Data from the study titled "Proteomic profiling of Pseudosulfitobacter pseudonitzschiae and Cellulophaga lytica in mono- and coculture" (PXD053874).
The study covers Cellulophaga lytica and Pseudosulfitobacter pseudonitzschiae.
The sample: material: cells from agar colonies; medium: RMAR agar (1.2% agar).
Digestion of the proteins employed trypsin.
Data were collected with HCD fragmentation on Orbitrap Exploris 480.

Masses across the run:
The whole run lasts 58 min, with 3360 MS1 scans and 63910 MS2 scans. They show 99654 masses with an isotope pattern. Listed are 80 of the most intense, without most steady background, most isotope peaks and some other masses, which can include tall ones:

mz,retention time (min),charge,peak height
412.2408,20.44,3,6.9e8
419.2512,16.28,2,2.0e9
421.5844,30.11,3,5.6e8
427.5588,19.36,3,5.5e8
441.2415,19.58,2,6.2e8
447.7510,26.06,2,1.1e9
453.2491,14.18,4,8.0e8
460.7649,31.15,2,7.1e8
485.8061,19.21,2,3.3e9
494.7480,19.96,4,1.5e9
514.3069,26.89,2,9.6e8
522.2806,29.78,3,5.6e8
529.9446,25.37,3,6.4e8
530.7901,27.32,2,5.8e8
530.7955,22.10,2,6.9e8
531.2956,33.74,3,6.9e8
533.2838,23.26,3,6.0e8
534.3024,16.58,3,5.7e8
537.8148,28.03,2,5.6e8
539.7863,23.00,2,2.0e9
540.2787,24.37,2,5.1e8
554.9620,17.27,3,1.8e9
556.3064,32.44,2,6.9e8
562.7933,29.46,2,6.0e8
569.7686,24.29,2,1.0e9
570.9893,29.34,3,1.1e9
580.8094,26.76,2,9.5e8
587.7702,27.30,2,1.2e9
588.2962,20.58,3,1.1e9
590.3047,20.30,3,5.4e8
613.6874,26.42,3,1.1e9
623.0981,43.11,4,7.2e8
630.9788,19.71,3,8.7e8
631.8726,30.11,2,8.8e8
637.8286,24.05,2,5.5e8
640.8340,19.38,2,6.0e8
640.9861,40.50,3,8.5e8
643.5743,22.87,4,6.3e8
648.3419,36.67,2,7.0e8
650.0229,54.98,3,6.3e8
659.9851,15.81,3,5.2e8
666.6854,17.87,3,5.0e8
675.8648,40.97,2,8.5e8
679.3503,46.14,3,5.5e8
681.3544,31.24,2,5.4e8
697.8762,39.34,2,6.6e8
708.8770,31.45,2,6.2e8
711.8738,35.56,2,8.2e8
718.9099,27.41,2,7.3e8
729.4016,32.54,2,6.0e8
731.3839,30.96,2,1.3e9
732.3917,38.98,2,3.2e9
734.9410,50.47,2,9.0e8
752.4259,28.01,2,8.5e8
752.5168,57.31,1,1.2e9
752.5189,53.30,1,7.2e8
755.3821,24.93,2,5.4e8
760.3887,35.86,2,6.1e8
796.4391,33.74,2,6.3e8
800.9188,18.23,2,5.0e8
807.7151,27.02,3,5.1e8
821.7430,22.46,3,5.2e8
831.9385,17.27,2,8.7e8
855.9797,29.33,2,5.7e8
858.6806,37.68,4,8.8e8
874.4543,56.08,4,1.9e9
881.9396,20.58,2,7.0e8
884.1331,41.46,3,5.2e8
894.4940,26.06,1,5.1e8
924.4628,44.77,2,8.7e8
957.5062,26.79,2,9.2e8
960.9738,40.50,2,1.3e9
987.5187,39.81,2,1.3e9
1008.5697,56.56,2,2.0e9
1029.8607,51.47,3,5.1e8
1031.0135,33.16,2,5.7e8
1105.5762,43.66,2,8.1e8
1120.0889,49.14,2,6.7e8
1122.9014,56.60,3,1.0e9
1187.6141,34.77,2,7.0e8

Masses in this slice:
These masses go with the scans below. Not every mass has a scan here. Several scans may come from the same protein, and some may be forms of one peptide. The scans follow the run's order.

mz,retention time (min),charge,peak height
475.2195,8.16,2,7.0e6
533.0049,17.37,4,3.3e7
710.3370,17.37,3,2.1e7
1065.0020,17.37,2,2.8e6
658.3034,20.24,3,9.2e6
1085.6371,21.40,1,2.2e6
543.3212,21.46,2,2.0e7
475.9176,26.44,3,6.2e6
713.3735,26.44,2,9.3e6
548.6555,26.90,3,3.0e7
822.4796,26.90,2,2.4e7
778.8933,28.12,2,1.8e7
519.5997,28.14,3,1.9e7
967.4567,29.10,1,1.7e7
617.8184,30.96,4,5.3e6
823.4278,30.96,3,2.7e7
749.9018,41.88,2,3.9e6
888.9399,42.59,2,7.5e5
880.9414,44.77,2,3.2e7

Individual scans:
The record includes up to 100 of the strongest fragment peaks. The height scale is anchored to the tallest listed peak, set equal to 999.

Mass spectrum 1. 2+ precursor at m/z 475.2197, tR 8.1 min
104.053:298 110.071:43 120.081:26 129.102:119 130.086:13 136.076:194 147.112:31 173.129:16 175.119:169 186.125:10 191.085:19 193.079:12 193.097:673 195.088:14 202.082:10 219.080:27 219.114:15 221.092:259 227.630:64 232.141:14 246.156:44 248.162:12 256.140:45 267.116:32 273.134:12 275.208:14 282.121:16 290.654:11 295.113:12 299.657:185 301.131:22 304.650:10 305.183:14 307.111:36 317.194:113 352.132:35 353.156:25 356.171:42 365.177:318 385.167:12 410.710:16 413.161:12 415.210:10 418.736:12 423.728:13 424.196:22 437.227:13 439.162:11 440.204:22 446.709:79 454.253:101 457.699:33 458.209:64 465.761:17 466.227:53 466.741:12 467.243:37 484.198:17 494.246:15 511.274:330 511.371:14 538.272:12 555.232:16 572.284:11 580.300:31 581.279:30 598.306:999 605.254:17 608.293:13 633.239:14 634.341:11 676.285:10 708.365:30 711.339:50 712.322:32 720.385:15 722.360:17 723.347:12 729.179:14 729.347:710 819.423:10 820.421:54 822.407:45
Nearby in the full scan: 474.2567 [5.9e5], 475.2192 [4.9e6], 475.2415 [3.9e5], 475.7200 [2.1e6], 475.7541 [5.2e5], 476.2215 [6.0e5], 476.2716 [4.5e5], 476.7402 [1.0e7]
Peptide call: GYMSGHAAR, 99%
What each peak is: 104.053 = imm. M, 110.071 = imm. H, 136.076 = imm. Y, 175.119 = y1, 191.085 = internal MS-CO, 193.097 = a2, 195.088 = internal GH, 219.080 = internal MS, 219.114 = y4-NH3++, 221.092 = b2, 227.630 = y4++, 246.156 = y2, 256.140 = y5++, 267.116 = internal YM-CO, 282.121 = internal SGH, 290.654 = y6-H2O++, 295.113 = internal YM, 299.657 = y6++, 317.194 = y3, 352.132 = b3, 353.156 = internal SGHA, 356.171 = y7-H2O++, 365.177 = y7++, 413.161 = internal MSGH, 437.227 = y4-NH3, 439.162 = b4, 446.709 = y8++, 454.253 = y4, 494.246 = y5-NH3, 511.274 = y5, 580.300 = y6-H2O, 581.279 = y6-NH3, 598.306 = y6, 605.254 = a6, 633.239 = b6, 711.339 = y7-H2O, 712.322 = y7-NH3, 729.347 = y7

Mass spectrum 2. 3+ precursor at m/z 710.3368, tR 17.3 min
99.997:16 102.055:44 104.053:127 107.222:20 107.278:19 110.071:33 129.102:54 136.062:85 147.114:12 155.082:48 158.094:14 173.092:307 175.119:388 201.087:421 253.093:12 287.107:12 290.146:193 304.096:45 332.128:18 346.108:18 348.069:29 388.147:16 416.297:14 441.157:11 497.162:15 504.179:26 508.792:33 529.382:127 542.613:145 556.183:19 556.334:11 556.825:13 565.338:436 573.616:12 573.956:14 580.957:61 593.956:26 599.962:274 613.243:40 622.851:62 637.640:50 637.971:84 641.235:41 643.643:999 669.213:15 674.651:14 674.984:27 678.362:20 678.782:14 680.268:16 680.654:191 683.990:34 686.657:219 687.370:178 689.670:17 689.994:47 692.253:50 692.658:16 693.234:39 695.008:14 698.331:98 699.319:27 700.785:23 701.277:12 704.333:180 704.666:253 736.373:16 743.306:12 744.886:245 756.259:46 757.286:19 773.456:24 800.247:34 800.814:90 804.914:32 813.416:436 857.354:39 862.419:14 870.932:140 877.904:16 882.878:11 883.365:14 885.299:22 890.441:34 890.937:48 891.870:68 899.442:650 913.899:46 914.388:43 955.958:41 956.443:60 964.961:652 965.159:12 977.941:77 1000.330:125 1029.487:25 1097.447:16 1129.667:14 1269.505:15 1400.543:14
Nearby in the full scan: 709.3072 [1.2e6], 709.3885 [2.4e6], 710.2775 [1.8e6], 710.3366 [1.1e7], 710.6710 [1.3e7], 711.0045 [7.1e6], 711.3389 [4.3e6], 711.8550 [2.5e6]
Peptide call: AEMGDHDEDISREDIIKR, 99%
What each peak is: 102.055 = imm. E, 104.053 = imm. M, 110.071 = imm. H, 158.094 = y1-NH3, 173.092 = a2, 175.119 = y1, 201.087 = b2, 253.093 = internal DH, 304.096 = internal MGD, 332.128 = b3, 416.297 = y3, 441.157 = internal MGDH, 497.162 = internal DHDE, 504.179 = b5, 508.792 = y8++, 529.382 = y4, 556.334 = y9-H2O++, 556.825 = y9-NH3++, 565.338 = y9++, 599.962 = y15+++, 613.243 = a6, 622.851 = y10++, 641.235 = b6, 643.643 = y16+++, 678.362 = y11-H2O++, 678.782 = b12++, 686.657 = y17+++, 687.370 = y11++, 704.333 = prec-H2O+++, 704.666 = prec-NH3+++, 736.373 = y12-NH3++, 743.306 = b13++, 744.886 = y12++, 756.259 = b7, 773.456 = y6, 800.814 = b14++, 804.914 = y13-NH3++, 813.416 = y13++, 857.354 = b15++, 862.419 = y14-NH3++, 870.932 = y14++, 885.299 = b8, 890.441 = y15-H2O++, 890.937 = y15-NH3++, 899.442 = y15++, 913.899 = b16++, 955.958 = y16-H2O++, 956.443 = y16-NH3++, 964.961 = y16++, 977.941 = b17++, 1000.330 = b9, 1029.487 = y17++, 1129.667 = y9

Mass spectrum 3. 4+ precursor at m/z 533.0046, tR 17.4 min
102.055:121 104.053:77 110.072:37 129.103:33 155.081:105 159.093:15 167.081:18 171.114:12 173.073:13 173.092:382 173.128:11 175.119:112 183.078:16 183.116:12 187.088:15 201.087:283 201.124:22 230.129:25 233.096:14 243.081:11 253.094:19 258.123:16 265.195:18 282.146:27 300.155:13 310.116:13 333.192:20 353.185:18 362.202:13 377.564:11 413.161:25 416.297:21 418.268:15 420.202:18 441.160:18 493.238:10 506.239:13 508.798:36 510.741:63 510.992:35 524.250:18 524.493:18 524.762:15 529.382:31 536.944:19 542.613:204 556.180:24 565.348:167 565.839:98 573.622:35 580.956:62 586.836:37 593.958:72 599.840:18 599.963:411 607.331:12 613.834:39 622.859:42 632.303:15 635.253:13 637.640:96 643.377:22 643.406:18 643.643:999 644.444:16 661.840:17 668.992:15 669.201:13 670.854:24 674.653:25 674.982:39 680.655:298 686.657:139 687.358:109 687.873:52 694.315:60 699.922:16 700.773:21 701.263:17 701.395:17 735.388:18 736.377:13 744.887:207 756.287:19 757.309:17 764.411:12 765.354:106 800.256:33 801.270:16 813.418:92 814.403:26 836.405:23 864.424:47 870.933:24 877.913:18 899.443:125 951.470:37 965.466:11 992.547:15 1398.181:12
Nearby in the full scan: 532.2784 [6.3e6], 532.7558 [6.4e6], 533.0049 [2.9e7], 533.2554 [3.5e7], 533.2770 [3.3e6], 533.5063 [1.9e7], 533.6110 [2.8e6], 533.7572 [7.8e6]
The same neutral mass as scan 2, in a different charge state and at about the same time. Shared peaks include scan 2's y10++, y12++, y13++, y14++, y15++, y15+++, y16+++ and y17+++.
Peptide call: AEMGDHDEDISREDIIKR, 99%
What each peak is: 102.055 = imm. E, 104.053 = imm. M, 110.072 = imm. H, 173.092 = a2, 173.128 = internal IS-CO, 175.119 = y1, 183.078 = b2-H2O, 201.087 = b2, 201.124 = internal IS, 253.094 = internal DH, 265.195 = y4++, 310.116 = internal GDH, 416.297 = y3, 508.798 = y8++, 529.382 = y4, 542.613 = y13+++, 580.956 = y14+++, 599.963 = y15+++, 622.859 = y10++, 643.643 = y16+++, 686.657 = y17+++, 736.377 = y12-NH3++, 744.887 = y12++, 813.418 = y13++, 870.933 = y14++, 899.443 = y15++

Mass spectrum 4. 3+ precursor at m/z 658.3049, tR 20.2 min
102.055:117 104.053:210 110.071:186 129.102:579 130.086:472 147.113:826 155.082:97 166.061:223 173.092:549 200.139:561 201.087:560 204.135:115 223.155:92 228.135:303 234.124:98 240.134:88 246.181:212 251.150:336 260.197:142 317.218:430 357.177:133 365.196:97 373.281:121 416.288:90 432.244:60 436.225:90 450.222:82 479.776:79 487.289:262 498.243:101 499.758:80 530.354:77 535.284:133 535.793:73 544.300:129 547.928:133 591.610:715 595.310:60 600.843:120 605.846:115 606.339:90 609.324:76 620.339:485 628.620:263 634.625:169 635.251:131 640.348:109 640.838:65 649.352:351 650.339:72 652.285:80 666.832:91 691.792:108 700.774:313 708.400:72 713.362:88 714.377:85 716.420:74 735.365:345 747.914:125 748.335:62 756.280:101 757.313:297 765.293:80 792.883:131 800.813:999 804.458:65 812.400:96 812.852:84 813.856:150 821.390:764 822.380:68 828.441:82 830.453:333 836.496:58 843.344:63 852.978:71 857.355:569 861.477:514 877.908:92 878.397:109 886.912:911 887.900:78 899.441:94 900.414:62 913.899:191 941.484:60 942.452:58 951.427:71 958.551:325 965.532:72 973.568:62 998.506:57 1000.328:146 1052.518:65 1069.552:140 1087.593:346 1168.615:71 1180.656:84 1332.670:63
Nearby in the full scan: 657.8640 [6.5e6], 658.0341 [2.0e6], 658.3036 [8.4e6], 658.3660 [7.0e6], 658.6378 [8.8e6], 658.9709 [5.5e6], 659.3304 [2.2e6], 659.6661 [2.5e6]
Against scan 2, the neutral mass is about 156.10 Da lighter. Recurring here: that scan's b2, b9, b14++, b15++ and b16++. Moved by the same mass, divided by the ion's charge: scan 2's y3 to 260.197 (y2 here), y4 to 373.281 (y3 here), y9 to 973.568 (y8 here), y9++ to 487.289 (y8++ here), y11++ to 609.324 (y10++ here).
Peptide call: AEMGDHDEDISREDIIK, 99%
What each peak is: 102.055 = imm. E, 104.053 = imm. M, 110.071 = imm. H, 129.102 = y1-H2O, 130.086 = y1-NH3, 147.113 = y1, 173.092 = a2, 201.087 = b2, 260.197 = y2, 373.281 = y3, 487.289 = y8++, 535.793 = y9-H2O++, 547.928 = y14+++, 591.610 = y15+++, 609.324 = y10++, 634.625 = y16+++, 666.832 = y11++, 735.365 = y12++, 792.883 = y13++, 800.813 = b14++, 821.390 = y14++, 857.355 = b15++, 877.908 = y15-H2O++, 878.397 = y15-NH3++, 886.912 = y15++, 913.899 = b16++, 951.427 = y16++, 973.568 = y8, 1000.328 = b9, 1332.670 = y11
Likely interfering peptide: NLEKNNWVAVK (2+, m/z 657.87): 228.135 = b2, 246.181 = y2, 317.218 = y3, 357.177 = b3, 416.288 = y4, 713.362 = b6, 830.453 = y7, 899.441 = b7, 958.551 = y8, 998.506 = b8, 1087.593 = y9, 1168.615 = b10

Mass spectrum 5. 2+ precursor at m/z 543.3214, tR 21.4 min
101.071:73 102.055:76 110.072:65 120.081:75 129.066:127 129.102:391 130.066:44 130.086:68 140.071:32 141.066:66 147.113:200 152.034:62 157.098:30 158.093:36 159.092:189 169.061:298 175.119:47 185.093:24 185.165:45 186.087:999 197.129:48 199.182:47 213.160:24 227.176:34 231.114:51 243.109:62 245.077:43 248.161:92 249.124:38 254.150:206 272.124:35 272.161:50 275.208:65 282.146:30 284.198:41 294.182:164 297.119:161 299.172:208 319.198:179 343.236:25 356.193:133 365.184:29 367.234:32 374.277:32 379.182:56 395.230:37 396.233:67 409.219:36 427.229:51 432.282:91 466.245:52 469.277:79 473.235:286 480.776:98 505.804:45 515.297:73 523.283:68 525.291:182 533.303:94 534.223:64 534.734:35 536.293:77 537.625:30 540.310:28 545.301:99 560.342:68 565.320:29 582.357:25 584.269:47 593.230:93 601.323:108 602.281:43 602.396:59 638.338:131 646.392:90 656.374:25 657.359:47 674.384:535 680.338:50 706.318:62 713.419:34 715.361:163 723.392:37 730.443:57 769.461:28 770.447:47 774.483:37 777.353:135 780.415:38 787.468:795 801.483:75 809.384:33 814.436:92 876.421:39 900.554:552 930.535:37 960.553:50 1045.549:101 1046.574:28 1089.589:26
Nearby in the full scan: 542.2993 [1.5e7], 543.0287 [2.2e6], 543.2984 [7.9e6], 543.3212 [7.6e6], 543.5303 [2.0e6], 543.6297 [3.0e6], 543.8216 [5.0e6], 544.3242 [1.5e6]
Peptide call: GQILNQIATK, 99%
What each peak is: 101.071 = imm. Q, 129.102 = y1-H2O, 130.086 = y1-NH3, 147.113 = y1, 158.093 = a2, 169.061 = b2-NH3, 186.087 = b2, 199.182 = internal IL-CO, 227.176 = internal IL, 243.109 = internal NQ, 248.161 = y2, 272.161 = y5-NH3++, 282.146 = b3-NH3, 299.172 = b3, 319.198 = y3, 356.193 = internal LNQ, 395.230 = b4-NH3, 427.229 = internal NQIA, 432.282 = y4, 469.277 = internal QILN, 505.804 = y9-H2O++, 560.342 = y5, 656.374 = y6-H2O, 657.359 = y6-NH3, 674.384 = y6, 769.461 = y7-H2O, 770.447 = y7-NH3, 787.468 = y7, 900.554 = y8
Likely interfering peptide: GTLVLEPGDGK (2+, m/z 543.30): 473.235 = y5, 602.281 = y6, 715.361 = y7, 814.436 = y8

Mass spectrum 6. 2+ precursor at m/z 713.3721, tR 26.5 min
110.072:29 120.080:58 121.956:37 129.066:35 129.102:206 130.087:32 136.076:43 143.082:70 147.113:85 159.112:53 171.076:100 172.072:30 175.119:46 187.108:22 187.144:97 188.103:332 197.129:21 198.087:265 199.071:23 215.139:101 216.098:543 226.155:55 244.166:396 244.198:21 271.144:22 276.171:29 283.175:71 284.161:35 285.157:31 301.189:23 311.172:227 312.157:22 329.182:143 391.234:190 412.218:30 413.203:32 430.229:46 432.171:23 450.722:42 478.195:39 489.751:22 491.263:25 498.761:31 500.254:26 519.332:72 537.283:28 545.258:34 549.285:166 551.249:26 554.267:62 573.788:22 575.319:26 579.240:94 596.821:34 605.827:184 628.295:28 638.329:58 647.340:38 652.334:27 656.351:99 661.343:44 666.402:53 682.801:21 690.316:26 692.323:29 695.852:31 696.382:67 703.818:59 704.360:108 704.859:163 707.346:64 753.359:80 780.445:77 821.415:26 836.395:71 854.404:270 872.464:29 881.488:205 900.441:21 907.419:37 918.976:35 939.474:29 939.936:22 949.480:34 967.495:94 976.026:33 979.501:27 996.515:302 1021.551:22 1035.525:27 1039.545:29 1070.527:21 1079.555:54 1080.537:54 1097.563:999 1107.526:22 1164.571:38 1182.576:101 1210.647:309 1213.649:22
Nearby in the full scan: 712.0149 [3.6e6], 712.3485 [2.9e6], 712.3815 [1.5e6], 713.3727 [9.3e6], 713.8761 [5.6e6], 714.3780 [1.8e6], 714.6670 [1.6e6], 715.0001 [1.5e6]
Peptide call: NTITDTNFKFPK, 99%
What each peak is: 120.080 = imm. F, 129.102 = y1-H2O, 130.087 = y1-NH3, 147.113 = y1, 187.144 = internal TI-CO, 188.103 = a2, 197.129 = internal TI-H2O, 198.087 = b2-H2O, 199.071 = b2-NH3, 215.139 = internal TI, 216.098 = b2, 226.155 = y2-H2O, 244.166 = y2, 276.171 = internal FK, 301.189 = a3, 311.172 = b3-H2O, 312.157 = b3-NH3, 329.182 = b3, 391.234 = y3, 412.218 = b4-H2O, 413.203 = b4-NH3, 430.229 = b4, 432.171 = internal TDTN, 478.195 = internal DTNF, 489.751 = y8-H2O++, 491.263 = internal TNFK, 498.761 = y8++, 519.332 = y4, 537.283 = internal NFKF, 545.258 = b5, 549.285 = y9++, 596.821 = y10-H2O++, 605.827 = y10++, 628.295 = b6-H2O, 647.340 = y11-H2O++, 656.351 = y11++, 666.402 = y5, 704.360 = prec-H2O++, 704.859 = prec-NH3++, 780.445 = y6, 881.488 = y7, 907.419 = b8, 996.515 = y8, 1079.555 = y9-H2O, 1080.537 = y9-NH3, 1097.563 = y9, 1164.571 = b10-H2O, 1182.576 = b10, 1210.647 = y10

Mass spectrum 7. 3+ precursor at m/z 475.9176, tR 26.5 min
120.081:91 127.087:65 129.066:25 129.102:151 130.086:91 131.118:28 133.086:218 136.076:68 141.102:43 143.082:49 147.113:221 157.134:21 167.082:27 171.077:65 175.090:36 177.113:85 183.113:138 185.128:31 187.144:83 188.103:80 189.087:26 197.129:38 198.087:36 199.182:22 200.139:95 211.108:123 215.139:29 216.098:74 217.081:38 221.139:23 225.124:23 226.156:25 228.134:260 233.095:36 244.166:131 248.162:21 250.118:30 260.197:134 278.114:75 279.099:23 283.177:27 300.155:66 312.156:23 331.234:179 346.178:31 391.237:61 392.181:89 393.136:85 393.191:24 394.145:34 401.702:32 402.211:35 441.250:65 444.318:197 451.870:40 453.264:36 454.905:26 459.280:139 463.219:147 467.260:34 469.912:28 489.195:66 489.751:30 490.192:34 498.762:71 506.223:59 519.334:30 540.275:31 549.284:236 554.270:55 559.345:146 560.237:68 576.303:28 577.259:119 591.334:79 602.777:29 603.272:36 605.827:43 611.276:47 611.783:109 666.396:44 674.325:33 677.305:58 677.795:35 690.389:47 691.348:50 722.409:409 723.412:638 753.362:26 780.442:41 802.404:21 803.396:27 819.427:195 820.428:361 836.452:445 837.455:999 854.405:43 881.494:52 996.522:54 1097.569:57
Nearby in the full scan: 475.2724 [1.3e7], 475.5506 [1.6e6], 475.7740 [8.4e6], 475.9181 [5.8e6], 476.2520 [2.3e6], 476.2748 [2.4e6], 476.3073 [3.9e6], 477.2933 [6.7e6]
The same neutral mass as scan 6, in a different charge state and at about the same time. Recurring here: that scan's y5, y6, y7, y8, y8++, y9, y9++ and y10++.
Peptide call: NTITDTNFKFPK, 99%
What each peak is: 120.081 = imm. F, 129.102 = y1-H2O, 130.086 = y1-NH3, 147.113 = y1, 188.103 = a2, 198.087 = b2-H2O, 216.098 = b2, 226.156 = y2-H2O, 244.166 = y2, 312.156 = b3-NH3, 391.237 = y3, 441.250 = y7++, 469.912 = prec-H2O+++, 489.751 = y8-H2O++, 498.762 = y8++, 519.334 = y4, 540.275 = y9-H2O++, 549.284 = y9++, 605.827 = y10++, 666.396 = y5, 780.442 = y6, 881.494 = y7, 996.522 = y8, 1097.569 = y9
Likely interfering peptide: INYDIAIK (2+, m/z 475.27): 228.134 = b2, 260.197 = y2, 331.234 = y3, 444.318 = y4, 506.223 = b4, 559.345 = y5, 722.409 = y6, 836.452 = y7

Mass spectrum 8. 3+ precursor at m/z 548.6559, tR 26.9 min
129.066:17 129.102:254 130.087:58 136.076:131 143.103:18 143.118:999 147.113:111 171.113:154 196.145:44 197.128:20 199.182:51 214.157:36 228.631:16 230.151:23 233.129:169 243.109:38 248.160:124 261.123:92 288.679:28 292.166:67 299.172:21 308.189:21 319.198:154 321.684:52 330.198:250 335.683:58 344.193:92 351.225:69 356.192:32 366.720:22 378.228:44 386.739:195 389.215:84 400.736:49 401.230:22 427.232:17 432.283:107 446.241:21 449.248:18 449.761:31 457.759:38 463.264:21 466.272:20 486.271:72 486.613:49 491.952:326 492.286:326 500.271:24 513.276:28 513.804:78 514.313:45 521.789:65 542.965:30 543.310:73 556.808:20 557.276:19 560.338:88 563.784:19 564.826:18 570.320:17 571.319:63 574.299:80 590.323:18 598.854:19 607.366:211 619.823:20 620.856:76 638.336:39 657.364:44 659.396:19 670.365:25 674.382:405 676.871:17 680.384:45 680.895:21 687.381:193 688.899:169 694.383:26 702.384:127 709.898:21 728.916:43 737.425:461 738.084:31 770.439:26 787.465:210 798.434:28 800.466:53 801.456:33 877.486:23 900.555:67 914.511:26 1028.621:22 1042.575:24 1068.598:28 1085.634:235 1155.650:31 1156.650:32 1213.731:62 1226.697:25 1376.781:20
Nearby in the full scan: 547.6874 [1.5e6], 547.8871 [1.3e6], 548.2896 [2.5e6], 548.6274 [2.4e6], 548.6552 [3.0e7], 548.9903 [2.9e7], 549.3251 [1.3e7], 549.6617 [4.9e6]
Relative to scan 5, the neutral mass is about 558.32 Da heavier. The peaks in common include that scan's y1, y2, y3, y4, y5, y6, y7 and y8.
Peptide call: GIPYKGQILNQIATK, 99%
What each peak is: 129.102 = y1-H2O, 130.087 = y1-NH3, 136.076 = imm. Y, 143.118 = a2, 147.113 = y1, 171.113 = b2, 230.151 = y2-H2O, 233.129 = internal PY-CO, 243.109 = internal NQ, 248.160 = y2, 261.123 = internal PY, 292.166 = internal YK, 299.172 = internal GQI, 319.198 = y3, 356.192 = internal LNQ, 389.215 = internal PYK, 427.232 = internal NQIA, 432.283 = y4, 446.241 = internal PYKG, 491.952 = y13+++, 492.286 = y13+++ 13C, 560.338 = y5, 574.299 = internal PYKGQ, 598.854 = y11-NH3++, 607.366 = y11++, 657.364 = y6-NH3, 674.382 = y6, 680.384 = y12-NH3++, 687.381 = internal PYKGQI, 688.899 = y12++, 728.916 = y13-NH3++, 737.425 = y13++, 770.439 = y7-NH3, 787.465 = y7, 900.555 = y8, 1028.621 = y9, 1068.598 = y10-NH3, 1085.634 = y10, 1213.731 = y11, 1376.781 = y12

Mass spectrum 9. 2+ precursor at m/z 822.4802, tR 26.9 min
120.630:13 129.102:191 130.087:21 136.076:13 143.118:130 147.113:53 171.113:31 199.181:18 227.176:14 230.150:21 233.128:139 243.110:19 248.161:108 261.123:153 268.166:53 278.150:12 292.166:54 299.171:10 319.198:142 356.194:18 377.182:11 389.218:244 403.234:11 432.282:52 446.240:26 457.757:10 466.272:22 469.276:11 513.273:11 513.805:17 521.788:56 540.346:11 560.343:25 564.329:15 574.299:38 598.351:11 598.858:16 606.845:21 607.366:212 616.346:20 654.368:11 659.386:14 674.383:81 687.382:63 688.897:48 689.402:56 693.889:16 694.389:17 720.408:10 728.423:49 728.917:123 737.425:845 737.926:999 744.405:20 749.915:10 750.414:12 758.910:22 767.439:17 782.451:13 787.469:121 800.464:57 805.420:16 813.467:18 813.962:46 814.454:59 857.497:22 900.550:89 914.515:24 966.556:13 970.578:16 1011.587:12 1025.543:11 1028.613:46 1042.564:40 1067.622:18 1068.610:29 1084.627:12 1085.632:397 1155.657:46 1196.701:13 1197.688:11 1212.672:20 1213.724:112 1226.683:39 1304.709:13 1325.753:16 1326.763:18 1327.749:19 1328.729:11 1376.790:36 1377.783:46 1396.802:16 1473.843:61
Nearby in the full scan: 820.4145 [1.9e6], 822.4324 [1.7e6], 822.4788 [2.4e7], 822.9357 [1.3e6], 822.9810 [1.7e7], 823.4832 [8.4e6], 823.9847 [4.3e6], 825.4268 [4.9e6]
The same neutral mass as scan 8, in a different charge state and at about the same time. The peaks in common include that scan's y8, y9, y10, y11, y11++, y12, y12++ and y13++.
Peptide call: GIPYKGQILNQIATK, 99%
What each peak is: 129.102 = y1-H2O, 130.087 = y1-NH3, 136.076 = imm. Y, 143.118 = a2, 147.113 = y1, 171.113 = b2, 199.181 = internal IL-CO, 227.176 = internal IL, 230.150 = y2-H2O, 233.128 = internal PY-CO, 243.110 = internal NQ, 248.161 = y2, 261.123 = internal PY, 268.166 = b3, 292.166 = internal YK, 299.171 = internal GQI, 319.198 = y3, 356.194 = internal LNQ, 389.218 = internal PYK, 432.282 = y4, 446.240 = internal PYKG, 469.276 = internal QILN, 560.343 = y5, 574.299 = internal PYKGQ, 598.858 = y11-NH3++, 606.845 = b11++, 607.366 = y11++, 616.346 = b6, 674.383 = y6, 687.382 = internal PYKGQI, 688.897 = y12++, 689.402 = y12++ 13C, 728.423 = y13-H2O++, 728.917 = y13-NH3++, 737.425 = y13++, 737.926 = y13++ 13C, 744.405 = b7, 787.469 = y7, 813.467 = prec-H2O++, 813.962 = prec-NH3++, 857.497 = b8, 900.550 = y8, 970.578 = b9, 1011.587 = y9-NH3, 1028.613 = y9, 1067.622 = y10-H2O, 1068.610 = y10-NH3, 1084.627 = b10, 1085.632 = y10, 1196.701 = y11-NH3, 1212.672 = b11, 1213.724 = y11, 1325.753 = b12, 1326.763 = b12 13C, 1376.790 = y12, 1377.783 = y12 13C, 1396.802 = b13, 1473.843 = y13

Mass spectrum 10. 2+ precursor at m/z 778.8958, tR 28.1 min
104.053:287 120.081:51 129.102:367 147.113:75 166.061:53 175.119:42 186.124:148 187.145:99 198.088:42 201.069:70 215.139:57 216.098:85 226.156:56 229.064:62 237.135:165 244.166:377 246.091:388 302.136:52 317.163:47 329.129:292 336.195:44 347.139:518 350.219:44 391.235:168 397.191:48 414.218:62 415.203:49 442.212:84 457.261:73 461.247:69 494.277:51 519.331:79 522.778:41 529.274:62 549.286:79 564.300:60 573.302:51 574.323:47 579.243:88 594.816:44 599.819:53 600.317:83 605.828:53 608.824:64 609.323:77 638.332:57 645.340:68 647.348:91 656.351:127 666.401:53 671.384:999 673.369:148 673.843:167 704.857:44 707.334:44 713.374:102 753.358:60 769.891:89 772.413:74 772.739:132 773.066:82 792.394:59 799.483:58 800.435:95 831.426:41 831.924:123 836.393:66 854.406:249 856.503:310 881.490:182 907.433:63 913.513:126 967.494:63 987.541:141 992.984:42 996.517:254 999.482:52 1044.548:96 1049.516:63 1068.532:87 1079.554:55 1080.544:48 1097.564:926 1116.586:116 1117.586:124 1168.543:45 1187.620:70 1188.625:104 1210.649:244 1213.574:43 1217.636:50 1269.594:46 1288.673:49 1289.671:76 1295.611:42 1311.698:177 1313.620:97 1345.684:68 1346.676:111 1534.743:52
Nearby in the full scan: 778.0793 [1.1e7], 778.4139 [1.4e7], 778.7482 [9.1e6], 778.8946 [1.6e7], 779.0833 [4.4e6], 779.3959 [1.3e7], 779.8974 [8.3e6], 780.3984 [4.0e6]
Compared with scan 7, the neutral mass is about 131.05 Da heavier. Shared peaks include scan 7's y3, y4, y5, y7, y8, y9, y9++ and y10++. Moved by the same mass: that scan's b2 to 347.139 (b3 here).
Peptide call: MNTITDTNFKFPK, 99%
What each peak is: 104.053 = imm. M, 120.081 = imm. F, 129.102 = y1-H2O, 147.113 = y1, 187.145 = internal TI-CO, 198.088 = internal NT-H2O, 215.139 = internal TI, 216.098 = internal NT, 226.156 = y2-H2O, 229.064 = b2-NH3, 244.166 = y2, 246.091 = b2, 329.129 = b3-H2O, 347.139 = b3, 391.235 = y3, 442.212 = b4-H2O, 519.331 = y4, 549.286 = y9++, 605.828 = y10++, 647.348 = y11-H2O++, 656.351 = y11++, 666.401 = y5, 704.857 = y12-NH3++, 713.374 = y12++, 769.891 = prec-H2O++, 881.490 = y7, 996.517 = y8, 1079.554 = y9-H2O, 1080.544 = y9-NH3, 1097.564 = y9, 1210.649 = y10, 1295.611 = b11-H2O, 1311.698 = y11, 1313.620 = b11
Likely interfering peptide: KREDLSALMTAEMGKPIAQSR (3+, m/z 778.08): 175.119 = y1, 461.247 = y4, 529.274 = b4, 671.384 = y6, 799.483 = y7, 856.503 = y8, 913.513 = b8, 987.541 = y9, 1044.548 = b9, 1116.586 = y10, 1187.620 = y11, 1288.673 = y12, 1345.684 = b12

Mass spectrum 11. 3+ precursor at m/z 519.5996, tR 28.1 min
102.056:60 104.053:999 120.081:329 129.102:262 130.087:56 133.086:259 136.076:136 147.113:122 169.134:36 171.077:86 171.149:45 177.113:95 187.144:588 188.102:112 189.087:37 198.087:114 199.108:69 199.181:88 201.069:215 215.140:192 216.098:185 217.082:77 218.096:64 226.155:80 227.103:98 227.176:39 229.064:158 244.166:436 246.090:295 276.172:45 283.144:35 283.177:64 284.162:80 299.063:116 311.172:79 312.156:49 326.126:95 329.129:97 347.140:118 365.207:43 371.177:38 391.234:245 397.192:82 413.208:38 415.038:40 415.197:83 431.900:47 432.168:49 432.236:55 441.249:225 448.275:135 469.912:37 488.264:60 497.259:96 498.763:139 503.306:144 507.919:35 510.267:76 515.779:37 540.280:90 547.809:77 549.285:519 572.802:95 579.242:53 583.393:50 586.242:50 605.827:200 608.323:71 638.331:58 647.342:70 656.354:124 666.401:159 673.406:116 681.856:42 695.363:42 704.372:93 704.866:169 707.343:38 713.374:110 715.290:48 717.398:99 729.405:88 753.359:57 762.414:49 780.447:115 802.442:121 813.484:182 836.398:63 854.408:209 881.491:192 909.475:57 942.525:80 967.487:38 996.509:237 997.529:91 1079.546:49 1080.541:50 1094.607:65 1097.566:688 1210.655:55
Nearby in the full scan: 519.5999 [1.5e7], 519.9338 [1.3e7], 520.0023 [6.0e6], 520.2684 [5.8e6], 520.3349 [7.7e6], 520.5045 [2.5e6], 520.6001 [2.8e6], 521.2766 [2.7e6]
The same neutral mass as scan 10, at another charge and at about the same time. The peaks in common include that scan's y7, y8, y9, y9++, y10, y10++, y11++ and y12++.
Peptide call: MNTITDTNFKFPK, 99%
What each peak is: 104.053 = imm. M, 120.081 = imm. F, 129.102 = y1-H2O, 130.087 = y1-NH3, 147.113 = y1, 187.144 = internal TI-CO, 188.102 = internal NT-CO, 189.087 = internal TD-CO, 198.087 = internal NT-H2O, 215.140 = internal TI, 216.098 = internal NT, 217.082 = internal TD, 218.096 = a2, 226.155 = y2-H2O, 229.064 = b2-NH3, 244.166 = y2, 246.090 = b2, 276.172 = internal FK, 329.129 = b3-H2O, 347.140 = b3, 391.234 = y3, 432.236 = y7-H2O++, 441.249 = y7++, 498.763 = y8++, 540.280 = y9-H2O++, 549.285 = y9++, 605.827 = y10++, 647.342 = y11-H2O++, 656.354 = y11++, 666.401 = y5, 704.372 = y12-H2O++, 704.866 = y12-NH3++, 713.374 = y12++, 780.447 = y6, 881.491 = y7, 996.509 = y8, 1079.546 = y9-H2O, 1080.541 = y9-NH3, 1097.566 = y9, 1210.655 = y10
Likely interfering peptide: GHMPYEFANDIEGKELAR (4+, m/z 520.00): 326.126 = b3, 586.242 = b5, 715.290 = b6, 802.442 = y7

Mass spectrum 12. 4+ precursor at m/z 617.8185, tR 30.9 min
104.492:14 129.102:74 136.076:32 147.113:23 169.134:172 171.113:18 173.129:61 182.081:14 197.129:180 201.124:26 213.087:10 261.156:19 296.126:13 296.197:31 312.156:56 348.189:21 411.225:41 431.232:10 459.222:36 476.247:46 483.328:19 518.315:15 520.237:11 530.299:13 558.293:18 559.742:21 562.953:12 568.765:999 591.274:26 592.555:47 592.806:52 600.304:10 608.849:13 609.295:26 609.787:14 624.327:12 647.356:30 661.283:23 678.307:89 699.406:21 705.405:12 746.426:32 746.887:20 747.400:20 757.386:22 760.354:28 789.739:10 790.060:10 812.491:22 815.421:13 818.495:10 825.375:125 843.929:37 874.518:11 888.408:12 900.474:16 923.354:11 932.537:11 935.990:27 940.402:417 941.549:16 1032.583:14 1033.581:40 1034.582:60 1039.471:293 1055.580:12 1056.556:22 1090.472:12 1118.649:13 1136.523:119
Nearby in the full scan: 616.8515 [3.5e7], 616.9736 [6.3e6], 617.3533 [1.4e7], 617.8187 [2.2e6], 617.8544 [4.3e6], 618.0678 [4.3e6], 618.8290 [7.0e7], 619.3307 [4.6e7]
Peptide call: TPDANVAIGHAC[+71.0371]EPFKVEMVIR, 90%
What each peak is: 171.113 = a2, 296.126 = b3-H2O, 518.315 = y4, 562.953 = y14+++, 592.555 = y21++++, 592.806 = y21++++ 13C, 624.327 = y16+++, 647.356 = y5, 746.426 = y6, 746.887 = y12++, 757.386 = y20+++, 789.739 = y21+++, 815.421 = y13++, 843.929 = y14++, 874.518 = y7, 900.474 = y15++, 935.990 = y16++, 1118.649 = y9

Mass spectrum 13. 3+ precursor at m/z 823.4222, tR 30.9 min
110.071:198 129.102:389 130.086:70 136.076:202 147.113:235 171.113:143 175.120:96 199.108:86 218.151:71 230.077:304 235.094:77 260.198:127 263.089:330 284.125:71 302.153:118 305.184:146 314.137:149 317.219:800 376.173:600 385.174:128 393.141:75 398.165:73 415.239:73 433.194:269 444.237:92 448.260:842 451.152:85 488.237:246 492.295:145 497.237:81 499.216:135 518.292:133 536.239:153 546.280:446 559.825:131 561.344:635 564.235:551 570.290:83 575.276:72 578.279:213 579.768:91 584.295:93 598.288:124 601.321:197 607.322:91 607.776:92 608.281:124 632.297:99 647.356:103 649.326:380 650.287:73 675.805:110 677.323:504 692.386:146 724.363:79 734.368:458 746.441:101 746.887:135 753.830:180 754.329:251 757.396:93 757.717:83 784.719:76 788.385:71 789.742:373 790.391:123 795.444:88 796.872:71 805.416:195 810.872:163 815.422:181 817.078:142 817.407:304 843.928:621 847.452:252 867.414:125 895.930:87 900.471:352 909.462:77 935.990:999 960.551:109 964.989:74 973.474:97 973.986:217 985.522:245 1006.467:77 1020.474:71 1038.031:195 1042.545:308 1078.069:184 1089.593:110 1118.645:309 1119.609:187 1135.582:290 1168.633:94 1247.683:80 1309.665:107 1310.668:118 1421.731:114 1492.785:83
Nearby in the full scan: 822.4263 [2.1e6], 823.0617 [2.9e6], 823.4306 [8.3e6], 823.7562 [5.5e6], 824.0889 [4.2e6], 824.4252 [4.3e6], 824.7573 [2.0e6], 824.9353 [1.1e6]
The same neutral mass as scan 12, at another charge and at about the same time. Shared peaks include scan 12's y5, y9, y12++, y13++, y14++, y15++, y16++ and y21+++.
Peptide call: TPDANVAIGHAC[+71.0371]EPFKVEMVIR, 90%
What each peak is: 110.071 = imm. H, 171.113 = a2, 175.120 = y1, 199.108 = b2, 284.125 = internal PDA, 314.137 = b3, 385.174 = b4, 398.165 = internal PDAN, 497.237 = internal PDANV, 499.216 = b5, 559.825 = y9++, 570.290 = a6, 598.288 = b6, 647.356 = y5, 675.805 = b13++, 746.887 = y12++, 789.742 = y21+++, 815.422 = y13++, 843.928 = y14++, 900.471 = y15++, 935.990 = y16++, 985.522 = y17++, 1042.545 = y18++, 1078.069 = y19++, 1118.645 = y9, 1135.582 = y20++, 1247.683 = y10, 1421.731 = y11, 1492.785 = y12

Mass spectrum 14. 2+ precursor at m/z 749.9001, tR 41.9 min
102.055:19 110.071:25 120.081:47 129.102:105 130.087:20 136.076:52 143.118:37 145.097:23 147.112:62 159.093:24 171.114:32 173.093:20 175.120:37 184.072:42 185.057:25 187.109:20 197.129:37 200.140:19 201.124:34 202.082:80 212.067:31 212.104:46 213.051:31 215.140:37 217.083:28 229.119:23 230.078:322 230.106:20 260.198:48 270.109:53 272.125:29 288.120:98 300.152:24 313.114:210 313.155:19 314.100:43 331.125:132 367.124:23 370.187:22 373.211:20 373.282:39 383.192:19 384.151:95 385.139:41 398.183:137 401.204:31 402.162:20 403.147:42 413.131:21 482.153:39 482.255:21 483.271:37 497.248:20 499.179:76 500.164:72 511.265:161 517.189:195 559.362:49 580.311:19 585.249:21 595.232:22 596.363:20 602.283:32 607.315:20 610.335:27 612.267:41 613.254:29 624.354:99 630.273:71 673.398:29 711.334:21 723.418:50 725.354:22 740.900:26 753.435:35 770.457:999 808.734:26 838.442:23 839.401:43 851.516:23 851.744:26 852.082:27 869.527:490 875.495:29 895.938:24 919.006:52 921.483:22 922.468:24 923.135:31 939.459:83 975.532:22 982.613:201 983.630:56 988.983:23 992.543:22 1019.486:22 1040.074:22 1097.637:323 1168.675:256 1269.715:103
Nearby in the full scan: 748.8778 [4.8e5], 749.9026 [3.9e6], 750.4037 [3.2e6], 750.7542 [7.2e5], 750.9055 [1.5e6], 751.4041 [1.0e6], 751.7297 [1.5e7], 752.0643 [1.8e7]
Peptide call: NDTADIVPNWLLK, 99%
What each peak is: 129.102 = y1-H2O, 130.087 = y1-NH3, 145.097 = internal TA-CO, 147.112 = y1, 159.093 = imm. W, 173.093 = internal TA, 197.129 = internal VP, 201.124 = internal DI-CO, 202.082 = a2, 212.067 = b2-H2O, 212.104 = internal PN, 213.051 = b2-NH3, 217.083 = internal DT, 229.119 = internal DI, 230.078 = b2, 260.198 = y2, 270.109 = internal DTA-H2O, 288.120 = internal DTA, 313.114 = b3-H2O, 314.100 = b3-NH3, 331.125 = b3, 373.282 = y3, 384.151 = b4-H2O, 385.139 = b4-NH3, 398.183 = internal PNW, 401.204 = internal TADI, 402.162 = b4, 403.147 = internal DTAD, 497.248 = internal VPNW, 499.179 = b5-H2O, 500.164 = b5-NH3, 511.265 = internal PNWL, 517.189 = b5, 559.362 = y4, 602.283 = a6, 612.267 = b6-H2O, 613.254 = b6-NH3, 624.354 = internal PNWLL, 630.273 = b6, 673.398 = y5, 711.334 = b7-H2O, 740.900 = prec-H2O++, 753.435 = y6-NH3, 770.457 = y6, 869.527 = y7, 982.613 = y8, 1097.637 = y9, 1168.675 = y10, 1269.715 = y11

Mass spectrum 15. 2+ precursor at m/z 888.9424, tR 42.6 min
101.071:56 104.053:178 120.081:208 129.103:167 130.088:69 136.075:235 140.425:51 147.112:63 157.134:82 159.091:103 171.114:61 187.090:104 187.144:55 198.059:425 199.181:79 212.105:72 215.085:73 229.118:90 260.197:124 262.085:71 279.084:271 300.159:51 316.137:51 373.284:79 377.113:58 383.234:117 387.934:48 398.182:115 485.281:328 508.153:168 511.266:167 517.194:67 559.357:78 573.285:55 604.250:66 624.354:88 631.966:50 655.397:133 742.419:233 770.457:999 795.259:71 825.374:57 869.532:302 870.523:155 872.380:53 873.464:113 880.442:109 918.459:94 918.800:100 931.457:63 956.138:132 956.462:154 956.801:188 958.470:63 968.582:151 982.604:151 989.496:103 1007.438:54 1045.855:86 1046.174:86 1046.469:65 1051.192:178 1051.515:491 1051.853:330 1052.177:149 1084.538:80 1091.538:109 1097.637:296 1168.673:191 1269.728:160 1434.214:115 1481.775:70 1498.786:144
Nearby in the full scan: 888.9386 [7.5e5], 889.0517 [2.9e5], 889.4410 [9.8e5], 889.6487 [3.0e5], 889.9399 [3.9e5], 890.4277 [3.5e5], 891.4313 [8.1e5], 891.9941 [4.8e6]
Relative to scan 14, this peptide measures about 278.08 Da heavier. Shared peaks include that scan's y3, y4, y6, y7, y8, y9, y10 and y11. Shifted by that mass: scan 14's b2 to 508.153 (b4 here), b5 to 795.259 (b7 here).
Peptide call: MM[Oxidation]NDTADIVPNWLLK, 60% or M[Oxidation]MNDTADIVPNWLLK, 40%
The fragments leave the site open.
What each peak is, taking the likeliest candidate: 104.053 = imm. M, 129.103 = y1-H2O, 130.088 = y1-NH3, 147.112 = y1, 159.091 = imm. W, 215.085 = b2-CH4SO, 260.197 = y2, 279.084 = b2, 373.284 = y3, 377.113 = internal M[Oxidation]ND, 398.182 = internal PNW, 508.153 = b4, 511.266 = internal PNWL, 559.357 = y4, 624.354 = internal PNWLL, 770.457 = y6, 795.259 = b7, 869.532 = y7, 982.604 = y8, 1097.637 = y9, 1168.673 = y10, 1269.728 = y11, 1481.775 = y13-NH3, 1498.786 = y13

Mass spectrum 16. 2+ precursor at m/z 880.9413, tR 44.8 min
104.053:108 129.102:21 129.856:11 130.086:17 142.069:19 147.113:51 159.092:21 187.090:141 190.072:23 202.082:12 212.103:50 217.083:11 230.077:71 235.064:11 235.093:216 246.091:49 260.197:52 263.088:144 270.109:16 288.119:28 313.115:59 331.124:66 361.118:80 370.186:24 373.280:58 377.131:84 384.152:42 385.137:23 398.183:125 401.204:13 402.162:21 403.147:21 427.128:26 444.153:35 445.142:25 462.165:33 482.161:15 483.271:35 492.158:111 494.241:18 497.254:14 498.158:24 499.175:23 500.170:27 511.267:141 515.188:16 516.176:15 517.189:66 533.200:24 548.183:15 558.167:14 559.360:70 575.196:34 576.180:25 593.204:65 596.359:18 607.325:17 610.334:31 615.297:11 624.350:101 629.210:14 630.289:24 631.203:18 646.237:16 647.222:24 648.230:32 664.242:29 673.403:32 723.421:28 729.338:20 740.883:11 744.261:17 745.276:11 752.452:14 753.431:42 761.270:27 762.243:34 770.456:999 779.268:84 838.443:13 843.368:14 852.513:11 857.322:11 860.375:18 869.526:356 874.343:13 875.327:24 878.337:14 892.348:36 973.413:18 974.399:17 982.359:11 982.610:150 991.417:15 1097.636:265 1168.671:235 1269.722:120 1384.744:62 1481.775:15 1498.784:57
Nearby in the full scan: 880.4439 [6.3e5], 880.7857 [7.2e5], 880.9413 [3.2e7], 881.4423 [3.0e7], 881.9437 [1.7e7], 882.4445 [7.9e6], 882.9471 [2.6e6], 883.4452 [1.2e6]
Against scan 14, the neutral mass is about 262.08 Da heavier. Recurring here: that scan's y4, y5, y6, y7, y8, y9, y10 and y11. Shifted by that mass: scan 14's b2 to 492.158 (b4 here), b3 to 593.204 (b5 here), b4 to 664.242 (b6 here), b5 to 779.268 (b7 here), b6 to 892.348 (b8 here).
Peptide call: MMNDTADIVPNWLLK, 99%
What each peak is: 104.053 = imm. M, 129.102 = y1-H2O, 130.086 = y1-NH3, 147.113 = y1, 159.092 = imm. W, 202.082 = internal ND-CO, 212.103 = internal PN, 217.083 = internal DT, 230.077 = internal ND, 235.093 = a2, 246.091 = internal MN, 260.197 = y2, 263.088 = b2, 270.109 = internal DTA-H2O, 288.119 = internal DTA, 313.115 = internal NDT-H2O, 331.124 = internal NDT, 361.118 = internal MND, 373.280 = y3, 377.131 = b3, 398.183 = internal PNW, 401.204 = internal TADI, 402.162 = internal NDTA, 403.147 = internal DTAD, 462.165 = internal MNDT, 492.158 = b4, 497.254 = internal VPNW, 511.267 = internal PNWL, 559.360 = y4, 575.196 = b5-H2O, 576.180 = b5-NH3, 593.204 = b5, 624.350 = internal PNWLL, 646.237 = b6-H2O, 647.222 = b6-NH3, 664.242 = b6, 673.403 = y5, 753.431 = y6-NH3, 762.243 = b7-NH3, 770.456 = y6, 779.268 = b7, 869.526 = y7, 874.343 = b8-H2O, 875.327 = b8-NH3, 892.348 = b8, 973.413 = b9-H2O, 974.399 = b9-NH3, 982.610 = y8, 991.417 = b9, 1097.636 = y9, 1168.671 = y10, 1269.722 = y11, 1384.744 = y12, 1481.775 = y13-NH3, 1498.784 = y13

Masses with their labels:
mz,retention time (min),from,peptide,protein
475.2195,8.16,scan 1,GYMSGHAAR,purC
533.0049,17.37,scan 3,AEMGDHDEDISREDIIKR,purC
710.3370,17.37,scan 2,AEMGDHDEDISREDIIKR,purC
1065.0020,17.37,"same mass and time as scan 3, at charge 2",AEMGDHDEDISREDIIKR,purC
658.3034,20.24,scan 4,AEMGDHDEDISREDIIK,purC
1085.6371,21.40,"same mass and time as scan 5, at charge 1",GQILNQIATK,purC
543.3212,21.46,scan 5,GQILNQIATK,purC
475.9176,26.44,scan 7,NTITDTNFKFPK,purC
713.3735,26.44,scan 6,NTITDTNFKFPK,purC
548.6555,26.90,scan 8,GIPYKGQILNQIATK,purC
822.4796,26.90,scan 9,GIPYKGQILNQIATK,purC
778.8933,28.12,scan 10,MNTITDTNFKFPK,purC
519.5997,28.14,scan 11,MNTITDTNFKFPK,purC
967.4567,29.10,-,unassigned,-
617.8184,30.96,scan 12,TPDANVAIGHAC[+71.0371]EPFKVEMVIR,purC
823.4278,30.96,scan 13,TPDANVAIGHAC[+71.0371]EPFKVEMVIR,purC
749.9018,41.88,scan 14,NDTADIVPNWLLK,purC
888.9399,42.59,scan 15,MM[Oxidation]NDTADIVPNWLLK (site uncertain),purC
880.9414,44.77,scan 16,MMNDTADIVPNWLLK,purC

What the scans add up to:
- Scans 1, 2, 3, 4, 5, 6, 7, 8, 9, 10, 11, 12, 13, 14, 15 and 16: 10 peptides of Phosphoribosylaminoimidazole-succinocarboxamide synthase (purC, F0REJ8). These scans cover residues 1-13, 51-111 and 146-163 of its 316 residues.